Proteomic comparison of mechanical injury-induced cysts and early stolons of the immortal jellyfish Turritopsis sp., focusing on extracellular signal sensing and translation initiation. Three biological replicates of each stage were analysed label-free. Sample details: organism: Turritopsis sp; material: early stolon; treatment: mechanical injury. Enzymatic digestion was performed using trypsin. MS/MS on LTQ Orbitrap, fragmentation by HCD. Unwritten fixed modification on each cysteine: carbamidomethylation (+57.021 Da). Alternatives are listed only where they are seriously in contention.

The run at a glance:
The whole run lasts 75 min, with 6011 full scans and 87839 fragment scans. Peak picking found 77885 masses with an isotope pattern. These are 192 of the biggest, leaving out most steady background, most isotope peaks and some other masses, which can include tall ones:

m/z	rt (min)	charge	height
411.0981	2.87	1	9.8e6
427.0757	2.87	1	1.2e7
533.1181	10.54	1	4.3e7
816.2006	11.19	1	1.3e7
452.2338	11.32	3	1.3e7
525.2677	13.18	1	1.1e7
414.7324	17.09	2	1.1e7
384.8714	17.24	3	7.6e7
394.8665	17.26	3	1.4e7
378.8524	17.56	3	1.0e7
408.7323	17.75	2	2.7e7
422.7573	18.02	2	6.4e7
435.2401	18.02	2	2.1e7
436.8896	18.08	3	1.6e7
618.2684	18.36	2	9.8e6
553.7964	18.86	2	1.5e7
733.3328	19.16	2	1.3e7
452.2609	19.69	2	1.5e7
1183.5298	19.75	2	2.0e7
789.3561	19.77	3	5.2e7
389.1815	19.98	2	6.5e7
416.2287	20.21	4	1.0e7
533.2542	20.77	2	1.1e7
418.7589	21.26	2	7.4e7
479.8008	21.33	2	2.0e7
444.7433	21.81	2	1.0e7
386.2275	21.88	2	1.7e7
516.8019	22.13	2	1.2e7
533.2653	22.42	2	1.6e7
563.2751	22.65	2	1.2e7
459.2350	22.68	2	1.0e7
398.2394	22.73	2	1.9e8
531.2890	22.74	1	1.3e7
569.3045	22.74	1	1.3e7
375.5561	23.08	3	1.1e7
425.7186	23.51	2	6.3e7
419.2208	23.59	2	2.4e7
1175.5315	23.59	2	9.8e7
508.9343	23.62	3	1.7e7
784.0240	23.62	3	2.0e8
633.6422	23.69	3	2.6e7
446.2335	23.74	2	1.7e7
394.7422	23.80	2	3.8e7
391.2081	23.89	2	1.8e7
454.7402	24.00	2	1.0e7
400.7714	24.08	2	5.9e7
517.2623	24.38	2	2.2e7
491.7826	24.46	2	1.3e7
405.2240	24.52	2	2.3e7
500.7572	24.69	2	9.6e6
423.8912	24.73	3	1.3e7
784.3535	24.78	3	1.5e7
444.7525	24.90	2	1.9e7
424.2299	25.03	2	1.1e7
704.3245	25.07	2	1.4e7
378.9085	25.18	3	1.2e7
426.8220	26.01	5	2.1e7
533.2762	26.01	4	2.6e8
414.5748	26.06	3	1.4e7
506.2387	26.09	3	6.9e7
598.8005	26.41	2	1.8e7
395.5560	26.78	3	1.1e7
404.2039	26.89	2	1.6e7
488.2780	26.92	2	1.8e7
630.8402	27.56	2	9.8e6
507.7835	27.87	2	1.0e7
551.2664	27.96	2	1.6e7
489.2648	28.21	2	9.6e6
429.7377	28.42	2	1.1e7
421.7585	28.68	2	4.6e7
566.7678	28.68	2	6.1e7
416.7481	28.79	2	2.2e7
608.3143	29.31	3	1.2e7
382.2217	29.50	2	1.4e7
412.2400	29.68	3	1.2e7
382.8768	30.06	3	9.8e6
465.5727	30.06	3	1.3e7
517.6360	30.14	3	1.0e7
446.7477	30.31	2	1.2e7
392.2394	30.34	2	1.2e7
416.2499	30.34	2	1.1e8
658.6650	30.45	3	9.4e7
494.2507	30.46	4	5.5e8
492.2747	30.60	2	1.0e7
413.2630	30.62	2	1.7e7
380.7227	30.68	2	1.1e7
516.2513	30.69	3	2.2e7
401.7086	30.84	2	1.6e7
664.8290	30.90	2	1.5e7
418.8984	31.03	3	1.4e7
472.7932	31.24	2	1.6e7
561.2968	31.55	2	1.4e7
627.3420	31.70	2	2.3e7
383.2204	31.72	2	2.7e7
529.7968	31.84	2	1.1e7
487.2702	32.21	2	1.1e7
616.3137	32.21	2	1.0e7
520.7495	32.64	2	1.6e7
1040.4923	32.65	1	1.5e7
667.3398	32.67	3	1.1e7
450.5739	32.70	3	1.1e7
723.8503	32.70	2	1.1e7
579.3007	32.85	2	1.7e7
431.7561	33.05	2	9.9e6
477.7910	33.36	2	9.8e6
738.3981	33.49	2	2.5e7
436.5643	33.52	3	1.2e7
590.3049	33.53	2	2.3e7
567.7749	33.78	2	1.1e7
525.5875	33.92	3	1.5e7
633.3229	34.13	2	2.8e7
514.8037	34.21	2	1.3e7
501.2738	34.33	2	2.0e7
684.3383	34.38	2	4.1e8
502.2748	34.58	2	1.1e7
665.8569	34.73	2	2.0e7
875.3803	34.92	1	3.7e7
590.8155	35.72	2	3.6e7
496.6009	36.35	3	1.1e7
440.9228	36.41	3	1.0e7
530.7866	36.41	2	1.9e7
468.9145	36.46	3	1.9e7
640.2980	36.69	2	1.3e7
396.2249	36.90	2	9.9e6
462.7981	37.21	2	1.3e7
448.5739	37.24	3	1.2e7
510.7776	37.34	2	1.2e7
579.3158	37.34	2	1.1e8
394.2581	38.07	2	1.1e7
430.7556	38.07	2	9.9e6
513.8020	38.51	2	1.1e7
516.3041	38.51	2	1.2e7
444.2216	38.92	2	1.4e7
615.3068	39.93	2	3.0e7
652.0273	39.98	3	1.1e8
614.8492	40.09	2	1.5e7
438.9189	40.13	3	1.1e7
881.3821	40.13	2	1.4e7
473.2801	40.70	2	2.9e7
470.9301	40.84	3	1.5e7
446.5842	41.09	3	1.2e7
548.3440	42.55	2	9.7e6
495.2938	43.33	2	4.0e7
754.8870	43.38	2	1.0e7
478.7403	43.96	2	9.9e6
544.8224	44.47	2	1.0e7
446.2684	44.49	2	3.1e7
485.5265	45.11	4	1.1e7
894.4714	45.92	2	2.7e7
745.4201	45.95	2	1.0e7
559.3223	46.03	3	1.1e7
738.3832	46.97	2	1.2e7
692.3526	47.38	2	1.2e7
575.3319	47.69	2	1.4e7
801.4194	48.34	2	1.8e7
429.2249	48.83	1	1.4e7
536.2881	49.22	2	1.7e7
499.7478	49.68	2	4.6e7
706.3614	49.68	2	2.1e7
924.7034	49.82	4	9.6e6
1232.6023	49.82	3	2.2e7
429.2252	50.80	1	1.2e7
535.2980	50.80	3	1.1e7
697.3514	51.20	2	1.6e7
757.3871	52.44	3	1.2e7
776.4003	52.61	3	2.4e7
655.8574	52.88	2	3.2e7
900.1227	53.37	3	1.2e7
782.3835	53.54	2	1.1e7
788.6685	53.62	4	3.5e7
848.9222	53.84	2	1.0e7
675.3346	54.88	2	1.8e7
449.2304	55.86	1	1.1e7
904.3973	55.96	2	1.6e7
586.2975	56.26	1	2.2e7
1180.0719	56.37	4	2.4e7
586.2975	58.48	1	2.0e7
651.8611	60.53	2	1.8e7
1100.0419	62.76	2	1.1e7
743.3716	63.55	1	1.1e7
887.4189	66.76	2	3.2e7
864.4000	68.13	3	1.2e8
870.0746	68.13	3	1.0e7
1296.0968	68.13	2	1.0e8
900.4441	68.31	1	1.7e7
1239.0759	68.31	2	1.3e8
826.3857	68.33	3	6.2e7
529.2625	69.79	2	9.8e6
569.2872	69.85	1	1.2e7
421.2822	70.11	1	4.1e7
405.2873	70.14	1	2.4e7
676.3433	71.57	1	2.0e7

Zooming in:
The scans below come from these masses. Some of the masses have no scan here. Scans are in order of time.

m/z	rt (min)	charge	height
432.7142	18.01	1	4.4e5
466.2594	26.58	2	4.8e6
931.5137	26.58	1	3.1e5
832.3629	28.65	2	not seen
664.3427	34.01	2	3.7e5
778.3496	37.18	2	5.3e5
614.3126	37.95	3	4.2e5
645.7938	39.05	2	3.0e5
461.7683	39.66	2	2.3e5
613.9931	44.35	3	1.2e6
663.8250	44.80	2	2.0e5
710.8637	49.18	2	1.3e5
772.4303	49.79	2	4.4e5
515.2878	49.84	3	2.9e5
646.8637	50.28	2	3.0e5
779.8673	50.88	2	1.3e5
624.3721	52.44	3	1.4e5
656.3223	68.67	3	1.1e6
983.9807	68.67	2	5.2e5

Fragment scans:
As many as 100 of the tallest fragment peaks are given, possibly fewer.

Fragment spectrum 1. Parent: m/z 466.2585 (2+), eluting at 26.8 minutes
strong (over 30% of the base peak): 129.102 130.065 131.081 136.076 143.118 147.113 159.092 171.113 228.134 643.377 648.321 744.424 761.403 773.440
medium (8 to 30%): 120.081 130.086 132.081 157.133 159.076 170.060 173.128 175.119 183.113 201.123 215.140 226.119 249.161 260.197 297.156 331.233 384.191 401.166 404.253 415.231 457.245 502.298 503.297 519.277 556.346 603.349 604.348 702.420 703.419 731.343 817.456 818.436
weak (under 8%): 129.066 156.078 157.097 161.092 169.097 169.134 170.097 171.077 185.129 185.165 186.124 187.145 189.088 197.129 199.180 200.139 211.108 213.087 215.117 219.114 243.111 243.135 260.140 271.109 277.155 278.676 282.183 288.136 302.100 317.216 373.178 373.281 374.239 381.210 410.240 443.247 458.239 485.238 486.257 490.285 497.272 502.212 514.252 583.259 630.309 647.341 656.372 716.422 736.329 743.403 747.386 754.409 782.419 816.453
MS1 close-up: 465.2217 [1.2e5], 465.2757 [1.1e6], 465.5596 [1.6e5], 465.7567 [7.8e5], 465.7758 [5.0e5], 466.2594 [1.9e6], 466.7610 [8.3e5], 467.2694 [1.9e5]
What each peak is: 147.11 [y1+ +K], 260.20 [y2+ +I], 331.23 [y3+ +A], 556.35 [y5+ +PQ], 278.68 [y5++], 643.38 [y6+ +S], 744.42 [y7+ +T], 288.14 [b2+ +WT], 129.10 [y1-H2O+], 130.09 [y1-NH3+], 260.14 [a2+], 457.25 [precursor-NH3++], 297.16 [internal-PQA], 410.24 [internal-PQAI], 159.09 [imm. W]
Peptide matches:
  WTSPQAIK selected as M+1, probability 0.99

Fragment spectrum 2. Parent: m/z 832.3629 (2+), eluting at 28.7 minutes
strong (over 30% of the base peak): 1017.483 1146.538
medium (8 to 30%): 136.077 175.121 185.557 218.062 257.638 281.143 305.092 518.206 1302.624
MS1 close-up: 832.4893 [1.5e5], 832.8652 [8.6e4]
What each peak is: 175.12 [y1+ +R], 1017.48 [y8+], 1146.54 [y9+ +E], 1302.62 [y11+ +GV], 218.06 [b2+ +CG], 305.09 [b3+ +S], 518.21 [b6+ +GGV]
Peptide matches:
  CGSGGVEPQSETNWR, probability 0.90

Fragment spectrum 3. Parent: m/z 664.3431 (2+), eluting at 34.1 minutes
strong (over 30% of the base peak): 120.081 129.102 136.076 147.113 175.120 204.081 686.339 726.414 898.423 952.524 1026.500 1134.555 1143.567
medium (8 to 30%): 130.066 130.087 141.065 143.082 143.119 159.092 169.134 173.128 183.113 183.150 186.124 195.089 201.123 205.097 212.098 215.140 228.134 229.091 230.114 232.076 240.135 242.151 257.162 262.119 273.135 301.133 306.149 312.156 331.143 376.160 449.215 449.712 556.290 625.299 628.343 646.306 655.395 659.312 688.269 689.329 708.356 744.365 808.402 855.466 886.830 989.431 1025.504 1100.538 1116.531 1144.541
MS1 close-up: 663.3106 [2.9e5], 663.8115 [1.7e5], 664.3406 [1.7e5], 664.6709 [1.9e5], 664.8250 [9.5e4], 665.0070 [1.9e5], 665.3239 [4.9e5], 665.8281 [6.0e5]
What each peak is: 175.12 [y1+ +R], 655.40 [y6+], 726.41 [y7+ +A], 855.47 [y8+ +E], 952.52 [y9+ +P], 205.10 [b2+ +FG], 262.12 [b3+ +G], 376.16 [b4+ +N], 120.08 [imm. F]
Peptide matches:
  FGGNPEAAAQLPR, probability 0.99

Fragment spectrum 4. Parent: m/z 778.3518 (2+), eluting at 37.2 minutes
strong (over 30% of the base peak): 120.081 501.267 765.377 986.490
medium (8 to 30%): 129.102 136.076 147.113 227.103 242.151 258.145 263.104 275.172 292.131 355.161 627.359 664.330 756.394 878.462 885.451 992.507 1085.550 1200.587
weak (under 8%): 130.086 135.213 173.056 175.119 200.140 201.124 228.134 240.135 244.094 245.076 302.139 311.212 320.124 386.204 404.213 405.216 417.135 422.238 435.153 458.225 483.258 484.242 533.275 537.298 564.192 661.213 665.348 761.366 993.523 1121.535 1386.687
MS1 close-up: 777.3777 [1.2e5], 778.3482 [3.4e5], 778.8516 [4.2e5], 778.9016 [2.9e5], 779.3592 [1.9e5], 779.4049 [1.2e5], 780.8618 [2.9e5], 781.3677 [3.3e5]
What each peak is: 147.11 [y1+ +K], 275.17 [y2+ +Q], 404.21 [y3+ +E], 501.27 [y4+ +P], 664.33 [y5+ +Y], 765.38 [y6+ +T], 878.46 [y7+ +I], 992.51 [y8+ +N], 1121.54 [y9+ +E], 173.06 [b2+ +GD], 320.12 [b3+ +F], 435.15 [b4+ +D], 564.19 [b5+ +E], 129.10 [y1-H2O+], 130.09 [y1-NH3+], 258.15 [y2-NH3+], 386.20 [y3-H2O+], 483.26 [y4-H2O+], 484.24 [y4-NH3+], 417.14 [b4-H2O+], 661.21 [b6-NH3+], 292.13 [a3+], 200.14 [internal-NI-CO], 227.10 [internal-PE], 228.13 [internal-NI], 244.09 [internal-EN], 245.08 [internal-DE], 263.10 [internal-DF], 355.16 [internal-PEQ], 458.23 [internal-ENIT], 120.08 [imm. F], 136.08 [imm. Y]
Peptide matches:
  GDFDENITYPEQK, probability 0.99

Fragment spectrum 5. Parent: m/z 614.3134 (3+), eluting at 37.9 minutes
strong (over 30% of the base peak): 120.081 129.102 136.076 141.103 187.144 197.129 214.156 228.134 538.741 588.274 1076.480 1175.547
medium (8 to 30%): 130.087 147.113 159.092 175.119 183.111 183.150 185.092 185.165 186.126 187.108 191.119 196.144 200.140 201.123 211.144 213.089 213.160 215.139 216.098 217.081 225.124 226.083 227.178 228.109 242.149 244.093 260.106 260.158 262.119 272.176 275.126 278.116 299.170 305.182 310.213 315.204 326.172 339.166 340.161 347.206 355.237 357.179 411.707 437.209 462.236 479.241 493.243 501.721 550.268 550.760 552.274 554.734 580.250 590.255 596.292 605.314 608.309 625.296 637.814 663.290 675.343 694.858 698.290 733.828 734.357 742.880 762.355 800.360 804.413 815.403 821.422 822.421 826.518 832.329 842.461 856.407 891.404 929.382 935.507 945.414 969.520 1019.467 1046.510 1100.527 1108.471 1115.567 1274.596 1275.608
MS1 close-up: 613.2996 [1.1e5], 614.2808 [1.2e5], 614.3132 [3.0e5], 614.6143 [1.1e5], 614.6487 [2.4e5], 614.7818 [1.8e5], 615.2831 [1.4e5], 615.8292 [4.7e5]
What each peak is: no assignments
Peptide matches: unidentified

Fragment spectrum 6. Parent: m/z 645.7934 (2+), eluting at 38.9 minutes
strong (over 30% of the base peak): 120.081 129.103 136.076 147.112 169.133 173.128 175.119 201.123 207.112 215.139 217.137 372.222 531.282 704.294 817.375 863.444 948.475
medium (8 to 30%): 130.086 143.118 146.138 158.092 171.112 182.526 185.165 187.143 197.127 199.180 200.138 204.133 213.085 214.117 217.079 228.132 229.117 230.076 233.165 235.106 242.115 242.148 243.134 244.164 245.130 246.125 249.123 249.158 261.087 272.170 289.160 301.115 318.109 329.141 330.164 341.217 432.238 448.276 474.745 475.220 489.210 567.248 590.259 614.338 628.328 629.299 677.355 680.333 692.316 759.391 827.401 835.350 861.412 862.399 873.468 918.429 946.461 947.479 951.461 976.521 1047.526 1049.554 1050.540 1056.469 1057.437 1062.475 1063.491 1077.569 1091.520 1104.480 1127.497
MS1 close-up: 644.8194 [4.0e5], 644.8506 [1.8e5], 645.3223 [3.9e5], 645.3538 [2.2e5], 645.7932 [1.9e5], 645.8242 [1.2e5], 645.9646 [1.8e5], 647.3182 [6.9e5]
What each peak is: 175.12 [y1+ +R], 289.16 [y3+ +GG], 567.25 [y5+ +YD], 680.33 [y6+ +L], 827.40 [y7+ +F], 1056.47 [y9+ +ND], 1127.50 [y10+ +A], 235.11 [b2+ +YA], 158.09 [y1-NH3+], 207.11 [a2+], 230.08 [internal-DGG], 120.08 [imm. F], 136.08 [imm. Y]
Peptide matches:
  YANDFLYDGGR, probability 0.99

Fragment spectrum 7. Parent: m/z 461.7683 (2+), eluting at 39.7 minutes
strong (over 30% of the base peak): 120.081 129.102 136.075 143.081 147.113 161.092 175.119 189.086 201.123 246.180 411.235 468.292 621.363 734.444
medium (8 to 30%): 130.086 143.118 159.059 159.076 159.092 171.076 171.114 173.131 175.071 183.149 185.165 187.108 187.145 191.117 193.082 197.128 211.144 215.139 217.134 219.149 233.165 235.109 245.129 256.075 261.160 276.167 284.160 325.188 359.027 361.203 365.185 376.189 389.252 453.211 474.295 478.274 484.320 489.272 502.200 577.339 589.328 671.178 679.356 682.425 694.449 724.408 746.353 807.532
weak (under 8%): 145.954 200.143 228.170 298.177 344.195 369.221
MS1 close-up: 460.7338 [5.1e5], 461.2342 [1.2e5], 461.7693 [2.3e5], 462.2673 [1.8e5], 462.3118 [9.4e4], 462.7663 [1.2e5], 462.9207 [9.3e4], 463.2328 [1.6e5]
What each peak is: 147.11 [y1+ +K], 246.18 [y2+ +V], 361.20 [y3+ +D], 474.30 [y4+ +L], 621.36 [y5+ +F], 734.44 [y6+ +I], 411.24 [y7++ +S], 189.09 [b2+ +TS], 129.10 [y1-H2O+], 130.09 [y1-NH3+], 228.17 [y2-H2O+], 171.08 [b2-H2O+], 284.16 [b3-H2O+], 161.09 [a2+], 489.27 [internal-IFLD], 120.08 [imm. F]
Peptide matches:
  TSIFLDVK, probability 0.99

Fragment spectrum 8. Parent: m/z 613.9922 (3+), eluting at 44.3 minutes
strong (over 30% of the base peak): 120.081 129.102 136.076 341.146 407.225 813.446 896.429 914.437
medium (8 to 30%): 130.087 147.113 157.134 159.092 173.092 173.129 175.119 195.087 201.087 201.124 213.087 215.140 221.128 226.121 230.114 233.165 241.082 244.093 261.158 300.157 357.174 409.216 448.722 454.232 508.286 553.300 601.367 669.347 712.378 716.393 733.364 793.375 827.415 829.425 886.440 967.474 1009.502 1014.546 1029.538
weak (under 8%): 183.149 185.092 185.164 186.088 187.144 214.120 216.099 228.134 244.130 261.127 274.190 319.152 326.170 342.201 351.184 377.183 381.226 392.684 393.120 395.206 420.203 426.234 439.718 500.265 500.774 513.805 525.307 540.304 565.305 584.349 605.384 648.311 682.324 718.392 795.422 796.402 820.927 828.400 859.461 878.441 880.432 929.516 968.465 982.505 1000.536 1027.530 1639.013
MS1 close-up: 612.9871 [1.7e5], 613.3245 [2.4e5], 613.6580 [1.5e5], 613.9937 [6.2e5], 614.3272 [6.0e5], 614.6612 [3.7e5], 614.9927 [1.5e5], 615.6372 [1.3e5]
What each peak is: 147.11 [y1+ +K], 261.16 [y2+ +N], 601.37 [y5+ +QLV], 716.39 [y6+ +D], 813.45 [y7+ +P], 407.23 [y7++], 215.14 [b2+ +LT], 409.22 [b4+ +GH], 508.29 [b5+ +V], 565.31 [b6+ +G], 712.38 [b7+ +F], 827.42 [b8+ +D], 914.44 [b9+ +S], 1027.53 [b10+ +L], 129.10 [y1-H2O+], 130.09 [y1-NH3+], 244.13 [y2-NH3+], 584.35 [y5-NH3+], 795.42 [y7-H2O+], 896.43 [b9-H2O+], 448.72 [b9-H2O++], 1009.50 [b10-H2O+], 187.14 [a2+], 381.23 [a4+], 886.44 [a9+], 173.13 [internal-SL-CO], 185.09 [internal-PD-CO], 195.09 [internal-GH], 201.12 [internal-SL], 213.09 [internal-PD], 214.12 [internal-VN], 216.10 [internal-DQ-CO], 244.09 [internal-DQ], 326.17 [internal-LPD], 341.15 [internal-PDQ], 357.17 [internal-DQL], 395.21 [internal-TGHV], 454.23 [internal-LPDQ], 553.30 [internal-PDQLV], 120.08 [imm. F]
Peptide matches:
  LTGHVGFDSLPDQLVNK, probability 0.99

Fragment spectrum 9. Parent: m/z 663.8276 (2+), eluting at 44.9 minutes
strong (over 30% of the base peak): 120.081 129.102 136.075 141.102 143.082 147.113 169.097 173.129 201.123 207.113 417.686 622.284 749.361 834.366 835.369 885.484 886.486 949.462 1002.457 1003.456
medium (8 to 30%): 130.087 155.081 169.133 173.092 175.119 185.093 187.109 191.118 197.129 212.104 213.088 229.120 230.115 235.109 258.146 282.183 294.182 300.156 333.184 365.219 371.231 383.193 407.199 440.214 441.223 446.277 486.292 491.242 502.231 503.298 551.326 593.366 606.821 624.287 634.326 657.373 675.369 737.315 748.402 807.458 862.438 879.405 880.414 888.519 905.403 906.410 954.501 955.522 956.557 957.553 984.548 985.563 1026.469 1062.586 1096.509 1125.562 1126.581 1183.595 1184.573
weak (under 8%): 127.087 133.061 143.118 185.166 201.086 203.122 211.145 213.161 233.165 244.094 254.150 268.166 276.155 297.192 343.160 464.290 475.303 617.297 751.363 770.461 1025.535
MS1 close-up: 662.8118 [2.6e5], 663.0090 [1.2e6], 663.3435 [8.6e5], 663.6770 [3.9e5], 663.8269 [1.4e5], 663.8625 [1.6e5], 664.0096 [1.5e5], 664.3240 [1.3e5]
What each peak is: 147.11 [y1+ +K], 276.16 [y2+ +E], 407.20 [y3+ +M], 634.33 [y5+ +QV], 749.36 [y6+ +D], 862.44 [y7+ +L], 949.46 [y8+ +S], 143.08 [b2+ +AA], 230.12 [b3+ +S], 129.10 [y1-H2O+], 130.09 [y1-NH3+], 258.15 [y2-H2O+], 617.30 [y5-NH3+], 212.10 [b3-H2O+], 120.08 [imm. F]
Peptide matches:
  AASFSLDQVMEK selected as M+1, probability 0.99

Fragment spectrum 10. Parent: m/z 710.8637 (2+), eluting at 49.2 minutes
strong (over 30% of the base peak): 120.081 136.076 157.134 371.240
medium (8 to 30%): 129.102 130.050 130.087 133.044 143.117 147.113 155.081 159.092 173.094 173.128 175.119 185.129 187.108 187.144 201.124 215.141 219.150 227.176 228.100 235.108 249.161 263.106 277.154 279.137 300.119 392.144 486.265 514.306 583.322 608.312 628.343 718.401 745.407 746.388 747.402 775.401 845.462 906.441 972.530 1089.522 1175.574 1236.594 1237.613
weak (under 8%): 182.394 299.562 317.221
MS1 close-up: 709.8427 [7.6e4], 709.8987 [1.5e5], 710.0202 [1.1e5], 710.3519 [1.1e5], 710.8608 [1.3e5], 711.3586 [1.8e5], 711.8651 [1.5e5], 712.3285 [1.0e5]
What each peak is: 175.12 [y1+ +R], 371.24 [y3+ +PV], 486.27 [y4+ +D], 583.32 [y5+ +P], 746.39 [y6+ +Y], 845.46 [y7+ +V], 1089.52 [y9+ +DE], 1236.59 [y10+ +F], 185.13 [b2+ +AI], 157.13 [a2+], 392.14 [internal-FDE], 120.08 [imm. F], 136.08 [imm. Y]
Peptide matches:
  AIFDEVYPDPVR, probability 0.99

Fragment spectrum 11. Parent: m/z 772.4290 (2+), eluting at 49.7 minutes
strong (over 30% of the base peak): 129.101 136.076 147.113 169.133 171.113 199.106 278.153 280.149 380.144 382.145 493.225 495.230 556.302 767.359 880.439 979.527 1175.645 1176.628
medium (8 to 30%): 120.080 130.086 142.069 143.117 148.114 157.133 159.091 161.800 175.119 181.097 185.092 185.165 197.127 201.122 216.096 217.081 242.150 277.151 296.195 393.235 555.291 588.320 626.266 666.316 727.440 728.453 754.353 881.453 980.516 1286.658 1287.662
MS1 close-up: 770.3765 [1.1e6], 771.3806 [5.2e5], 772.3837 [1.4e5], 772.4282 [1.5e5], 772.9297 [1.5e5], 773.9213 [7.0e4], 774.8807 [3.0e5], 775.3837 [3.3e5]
What each peak is: 175.12 [y1+ +R], 666.32 [y5+], 767.36 [y6+ +T], 880.44 [y7+ +I], 979.53 [y8+ +V], 1175.65 [y10+ +PV], 588.32 [y10++], 171.11 [b2+ +GL], 143.12 [a2+], 296.20 [internal-PVV], 136.08 [imm. Y]
Peptide matches:
  GLPTPVVITVYNDR, probability 0.99

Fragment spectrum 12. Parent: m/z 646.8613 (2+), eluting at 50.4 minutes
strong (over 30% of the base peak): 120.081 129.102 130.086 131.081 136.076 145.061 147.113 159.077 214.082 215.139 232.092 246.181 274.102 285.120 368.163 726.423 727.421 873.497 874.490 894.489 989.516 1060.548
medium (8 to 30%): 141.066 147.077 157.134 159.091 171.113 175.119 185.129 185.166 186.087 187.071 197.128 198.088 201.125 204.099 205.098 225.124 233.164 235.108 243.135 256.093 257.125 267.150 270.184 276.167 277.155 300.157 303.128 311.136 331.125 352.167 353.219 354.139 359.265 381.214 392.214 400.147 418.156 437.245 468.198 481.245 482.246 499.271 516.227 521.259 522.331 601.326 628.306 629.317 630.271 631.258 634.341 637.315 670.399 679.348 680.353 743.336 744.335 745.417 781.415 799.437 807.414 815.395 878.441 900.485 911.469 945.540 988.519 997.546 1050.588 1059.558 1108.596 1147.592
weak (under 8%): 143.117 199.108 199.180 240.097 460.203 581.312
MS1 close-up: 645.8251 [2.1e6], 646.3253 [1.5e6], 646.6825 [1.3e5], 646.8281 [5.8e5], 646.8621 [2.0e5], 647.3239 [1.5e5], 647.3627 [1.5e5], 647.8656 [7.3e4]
What each peak is: 147.11 [y1+ +K], 392.21 [y4+ +SSA], 521.26 [y5+ +E], 634.34 [y6+ +I], 781.42 [y7+ +F], 894.49 [y8+ +I], 1050.59 [y10+ +GV], 243.14 [b2+ +EL], 300.16 [b3+ +G], 988.52 [b9+], 129.10 [y1-H2O+], 130.09 [y1-NH3+], 201.13 [y2-NH3+], 225.12 [b2-H2O+], 381.21 [b4-H2O+], 215.14 [a2+], 120.08 [imm. F]
Peptide matches:
  ELGVIFIESSAK, probability 0.99

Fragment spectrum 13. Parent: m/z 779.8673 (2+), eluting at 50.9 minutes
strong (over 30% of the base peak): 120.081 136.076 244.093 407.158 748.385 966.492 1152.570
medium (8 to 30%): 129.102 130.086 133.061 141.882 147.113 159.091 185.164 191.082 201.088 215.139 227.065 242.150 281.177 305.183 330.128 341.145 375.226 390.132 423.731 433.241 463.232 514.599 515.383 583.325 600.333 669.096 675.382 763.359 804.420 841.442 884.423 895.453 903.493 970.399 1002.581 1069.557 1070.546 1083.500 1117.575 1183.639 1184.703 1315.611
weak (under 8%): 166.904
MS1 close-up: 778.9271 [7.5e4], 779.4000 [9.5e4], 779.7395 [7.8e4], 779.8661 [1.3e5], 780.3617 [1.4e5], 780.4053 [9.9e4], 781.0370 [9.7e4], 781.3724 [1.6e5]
What each peak is: 147.11 [y1+ +K], 305.18 [y3+ +TG], 433.24 [y4+ +Q], 748.39 [y7+ +SDI], 895.45 [y8+ +F], 966.49 [y9+ +A], 1152.57 [y10+ +W], 244.09 [b2+ +DQ], 407.16 [b3+ +Y], 129.10 [y1-H2O+], 130.09 [y1-NH3+], 227.07 [b2-NH3+], 390.13 [b3-NH3+], 242.15 [internal-IQ], 120.08 [imm. F], 136.08 [imm. Y], 159.09 [imm. W]
Peptide matches:
  DQYWAFSDIQTGK, probability 0.99

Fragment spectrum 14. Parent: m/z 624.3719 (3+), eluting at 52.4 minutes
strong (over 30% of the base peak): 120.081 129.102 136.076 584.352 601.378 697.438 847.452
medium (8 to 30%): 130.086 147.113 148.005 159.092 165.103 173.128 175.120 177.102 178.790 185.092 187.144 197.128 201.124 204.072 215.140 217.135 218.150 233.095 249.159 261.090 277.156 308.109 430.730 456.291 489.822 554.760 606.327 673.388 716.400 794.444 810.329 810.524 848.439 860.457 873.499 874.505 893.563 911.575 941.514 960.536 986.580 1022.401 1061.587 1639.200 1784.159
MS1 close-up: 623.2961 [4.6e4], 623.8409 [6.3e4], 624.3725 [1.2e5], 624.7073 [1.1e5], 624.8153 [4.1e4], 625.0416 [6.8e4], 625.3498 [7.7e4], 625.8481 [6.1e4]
What each peak is: 175.12 [y1+ +R], 601.38 [y5+], 716.40 [y6+ +D], 847.45 [y7+ +M], 960.54 [y8+ +L], 1061.59 [y9+ +T], 456.29 [b4+], 584.35 [b5+ +Q], 697.44 [b6+ +L], 810.52 [b7+ +L], 911.58 [b8+ +T], 893.56 [b8-H2O+]
Peptide matches:
  RIVSQLLTLMDGLKQR, probability 0.99

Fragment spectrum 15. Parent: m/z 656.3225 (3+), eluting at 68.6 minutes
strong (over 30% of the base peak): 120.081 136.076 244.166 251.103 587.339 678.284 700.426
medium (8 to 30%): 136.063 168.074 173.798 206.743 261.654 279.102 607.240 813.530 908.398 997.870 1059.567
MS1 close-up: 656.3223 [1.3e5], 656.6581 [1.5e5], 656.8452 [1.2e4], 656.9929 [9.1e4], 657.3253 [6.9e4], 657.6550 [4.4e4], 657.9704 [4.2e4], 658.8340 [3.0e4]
What each peak is: 244.17 [y2+ +PK], 587.34 [y5+ +ETL], 700.43 [y6+ +L], 1059.57 [y9+ +DML], 607.24 [b5+], 678.28 [b6+ +A], 908.40 [b8+ +MV], 136.08 [imm. Y]
Peptide matches:
  EYQDAAMVDMLLETLPK, probability 0.90

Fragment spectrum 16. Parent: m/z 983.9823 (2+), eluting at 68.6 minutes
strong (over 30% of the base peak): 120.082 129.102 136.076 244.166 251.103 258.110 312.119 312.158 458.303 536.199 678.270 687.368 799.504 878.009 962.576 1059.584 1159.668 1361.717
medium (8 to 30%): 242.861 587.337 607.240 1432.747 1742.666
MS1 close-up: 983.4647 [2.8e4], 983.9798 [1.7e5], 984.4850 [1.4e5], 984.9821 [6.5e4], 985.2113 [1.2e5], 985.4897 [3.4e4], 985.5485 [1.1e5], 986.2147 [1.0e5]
The same neutral mass as scan 15, in a different charge state and at about the same time. Shared peaks include that scan's b5+, b6+, y2+, y5+ and y9+.
What each peak is: 244.17 [y2+ +PK], 458.30 [y4+ +TL], 587.34 [y5+ +E], 1059.58 [y9+], 536.20 [b4+], 607.24 [b5+ +A], 678.27 [b6+ +A], 129.10 [y1-H2O+], 258.11 [internal-DAA], 136.08 [imm. Y]
Peptide matches:
  EYQDAAMVDMLLETLPK, probability 0.90

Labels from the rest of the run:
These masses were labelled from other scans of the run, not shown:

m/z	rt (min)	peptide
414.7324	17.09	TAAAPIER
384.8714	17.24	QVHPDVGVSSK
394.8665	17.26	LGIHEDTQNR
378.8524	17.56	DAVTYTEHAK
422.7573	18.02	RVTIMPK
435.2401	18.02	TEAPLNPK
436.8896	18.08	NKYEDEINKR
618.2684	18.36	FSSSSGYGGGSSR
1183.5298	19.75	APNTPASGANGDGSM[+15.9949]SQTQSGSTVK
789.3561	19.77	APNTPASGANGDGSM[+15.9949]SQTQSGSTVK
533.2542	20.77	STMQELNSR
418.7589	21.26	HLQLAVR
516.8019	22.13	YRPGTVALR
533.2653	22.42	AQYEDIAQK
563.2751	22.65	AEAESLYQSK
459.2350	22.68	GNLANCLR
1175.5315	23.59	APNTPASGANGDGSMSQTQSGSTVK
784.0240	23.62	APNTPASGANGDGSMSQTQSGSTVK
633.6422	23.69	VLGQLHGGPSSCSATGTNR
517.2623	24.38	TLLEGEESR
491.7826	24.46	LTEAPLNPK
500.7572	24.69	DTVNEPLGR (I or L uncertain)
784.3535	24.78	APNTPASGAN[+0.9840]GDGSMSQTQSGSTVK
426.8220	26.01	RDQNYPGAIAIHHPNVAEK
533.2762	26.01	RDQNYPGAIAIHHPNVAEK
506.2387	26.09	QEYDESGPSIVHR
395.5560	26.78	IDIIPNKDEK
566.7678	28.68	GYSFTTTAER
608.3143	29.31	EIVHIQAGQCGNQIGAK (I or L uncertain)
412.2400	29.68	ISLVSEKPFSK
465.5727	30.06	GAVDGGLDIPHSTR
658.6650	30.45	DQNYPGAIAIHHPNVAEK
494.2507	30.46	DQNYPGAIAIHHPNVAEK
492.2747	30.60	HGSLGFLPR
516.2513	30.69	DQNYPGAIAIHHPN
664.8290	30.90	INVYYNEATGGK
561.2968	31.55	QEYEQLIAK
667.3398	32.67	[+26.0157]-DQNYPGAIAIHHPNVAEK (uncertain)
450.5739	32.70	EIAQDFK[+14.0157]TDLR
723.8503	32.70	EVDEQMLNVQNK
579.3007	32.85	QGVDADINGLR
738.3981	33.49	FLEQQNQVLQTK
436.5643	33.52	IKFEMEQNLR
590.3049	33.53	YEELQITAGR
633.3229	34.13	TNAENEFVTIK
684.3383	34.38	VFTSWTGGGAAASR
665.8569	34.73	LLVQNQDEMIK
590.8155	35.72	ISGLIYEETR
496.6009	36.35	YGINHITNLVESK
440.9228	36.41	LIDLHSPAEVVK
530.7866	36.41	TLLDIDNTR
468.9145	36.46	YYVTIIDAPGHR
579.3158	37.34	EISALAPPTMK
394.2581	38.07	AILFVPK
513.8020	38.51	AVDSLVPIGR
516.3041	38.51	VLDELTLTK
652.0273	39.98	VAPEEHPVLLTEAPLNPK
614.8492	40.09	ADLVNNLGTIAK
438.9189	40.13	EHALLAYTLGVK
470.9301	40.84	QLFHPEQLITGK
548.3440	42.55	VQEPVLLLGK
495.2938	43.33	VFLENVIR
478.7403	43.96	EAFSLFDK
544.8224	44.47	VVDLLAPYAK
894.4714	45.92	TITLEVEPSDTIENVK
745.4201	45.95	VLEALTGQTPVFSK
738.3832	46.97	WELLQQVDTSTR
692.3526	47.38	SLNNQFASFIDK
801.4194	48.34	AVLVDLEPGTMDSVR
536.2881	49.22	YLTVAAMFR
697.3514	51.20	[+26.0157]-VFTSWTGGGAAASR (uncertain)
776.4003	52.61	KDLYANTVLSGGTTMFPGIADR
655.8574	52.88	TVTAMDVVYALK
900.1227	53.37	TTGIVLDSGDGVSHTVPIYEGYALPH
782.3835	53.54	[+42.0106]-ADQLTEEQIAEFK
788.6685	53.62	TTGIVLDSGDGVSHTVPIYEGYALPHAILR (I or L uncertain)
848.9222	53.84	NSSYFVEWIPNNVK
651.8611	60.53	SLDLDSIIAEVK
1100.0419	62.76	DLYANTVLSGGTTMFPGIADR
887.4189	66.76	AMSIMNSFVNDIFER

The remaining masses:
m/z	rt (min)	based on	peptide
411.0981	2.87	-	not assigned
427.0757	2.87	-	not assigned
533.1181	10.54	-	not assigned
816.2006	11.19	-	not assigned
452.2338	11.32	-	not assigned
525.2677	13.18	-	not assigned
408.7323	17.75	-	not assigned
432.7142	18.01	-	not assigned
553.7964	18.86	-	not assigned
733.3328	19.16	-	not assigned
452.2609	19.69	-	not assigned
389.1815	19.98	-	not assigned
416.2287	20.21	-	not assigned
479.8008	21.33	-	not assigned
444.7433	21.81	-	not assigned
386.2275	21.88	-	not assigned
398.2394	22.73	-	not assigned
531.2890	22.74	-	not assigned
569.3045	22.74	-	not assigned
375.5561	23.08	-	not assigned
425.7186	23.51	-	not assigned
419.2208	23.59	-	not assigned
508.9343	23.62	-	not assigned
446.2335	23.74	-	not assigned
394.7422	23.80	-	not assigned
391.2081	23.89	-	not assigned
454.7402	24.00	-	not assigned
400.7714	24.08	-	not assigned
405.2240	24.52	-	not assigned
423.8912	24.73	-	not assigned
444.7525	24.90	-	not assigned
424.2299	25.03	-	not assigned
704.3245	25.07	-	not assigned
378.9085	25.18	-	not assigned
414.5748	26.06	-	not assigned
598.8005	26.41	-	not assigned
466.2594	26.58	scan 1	WTSPQAIK selected as M+1
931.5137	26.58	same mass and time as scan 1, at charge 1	WTSPQAIK selected as M+1
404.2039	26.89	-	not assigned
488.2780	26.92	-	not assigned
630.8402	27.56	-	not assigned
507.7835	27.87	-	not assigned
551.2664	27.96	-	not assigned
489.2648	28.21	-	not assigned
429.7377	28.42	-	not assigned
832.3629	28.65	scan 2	CGSGGVEPQSETNWR
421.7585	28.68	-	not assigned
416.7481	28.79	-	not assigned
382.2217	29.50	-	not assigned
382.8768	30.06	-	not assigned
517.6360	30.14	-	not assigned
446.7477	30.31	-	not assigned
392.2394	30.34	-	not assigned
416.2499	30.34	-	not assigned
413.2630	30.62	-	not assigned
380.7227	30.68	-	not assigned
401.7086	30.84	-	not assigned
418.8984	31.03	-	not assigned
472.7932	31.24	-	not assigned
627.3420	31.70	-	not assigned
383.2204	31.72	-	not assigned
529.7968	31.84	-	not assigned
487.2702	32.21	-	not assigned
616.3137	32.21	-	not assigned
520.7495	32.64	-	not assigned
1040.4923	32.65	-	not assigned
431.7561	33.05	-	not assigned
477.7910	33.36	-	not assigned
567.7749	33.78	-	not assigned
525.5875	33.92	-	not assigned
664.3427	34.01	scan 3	FGGNPEAAAQLPR
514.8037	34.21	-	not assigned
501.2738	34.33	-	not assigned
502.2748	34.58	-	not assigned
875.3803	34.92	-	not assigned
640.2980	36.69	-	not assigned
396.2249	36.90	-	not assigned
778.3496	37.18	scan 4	GDFDENITYPEQK
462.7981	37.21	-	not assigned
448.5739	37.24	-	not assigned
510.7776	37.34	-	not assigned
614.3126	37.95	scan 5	not assigned
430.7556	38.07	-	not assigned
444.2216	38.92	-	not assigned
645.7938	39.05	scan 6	YANDFLYDGGR
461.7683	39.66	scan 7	TSIFLDVK
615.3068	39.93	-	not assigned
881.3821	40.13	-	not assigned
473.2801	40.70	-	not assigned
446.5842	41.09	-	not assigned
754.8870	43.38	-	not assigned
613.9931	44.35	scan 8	LTGHVGFDSLPDQLVNK
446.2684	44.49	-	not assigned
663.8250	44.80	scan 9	AASFSLDQVMEK selected as M+1
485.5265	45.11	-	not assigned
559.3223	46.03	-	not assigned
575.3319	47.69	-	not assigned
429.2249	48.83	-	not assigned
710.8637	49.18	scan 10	AIFDEVYPDPVR
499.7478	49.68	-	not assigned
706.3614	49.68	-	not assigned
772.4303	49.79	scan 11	GLPTPVVITVYNDR
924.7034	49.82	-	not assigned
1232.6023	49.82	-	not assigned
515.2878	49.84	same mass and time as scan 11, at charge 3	GLPTPVVITVYNDR
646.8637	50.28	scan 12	ELGVIFIESSAK
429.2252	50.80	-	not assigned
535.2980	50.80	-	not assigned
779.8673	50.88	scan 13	DQYWAFSDIQTGK
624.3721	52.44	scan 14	RIVSQLLTLMDGLKQR
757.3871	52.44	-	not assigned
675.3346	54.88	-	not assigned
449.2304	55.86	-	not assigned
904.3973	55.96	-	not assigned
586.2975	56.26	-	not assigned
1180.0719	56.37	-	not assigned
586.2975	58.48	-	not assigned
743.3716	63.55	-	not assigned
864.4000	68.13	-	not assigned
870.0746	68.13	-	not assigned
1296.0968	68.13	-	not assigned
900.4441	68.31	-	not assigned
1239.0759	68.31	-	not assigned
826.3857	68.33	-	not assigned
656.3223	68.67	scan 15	EYQDAAMVDMLLETLPK
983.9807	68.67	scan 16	EYQDAAMVDMLLETLPK
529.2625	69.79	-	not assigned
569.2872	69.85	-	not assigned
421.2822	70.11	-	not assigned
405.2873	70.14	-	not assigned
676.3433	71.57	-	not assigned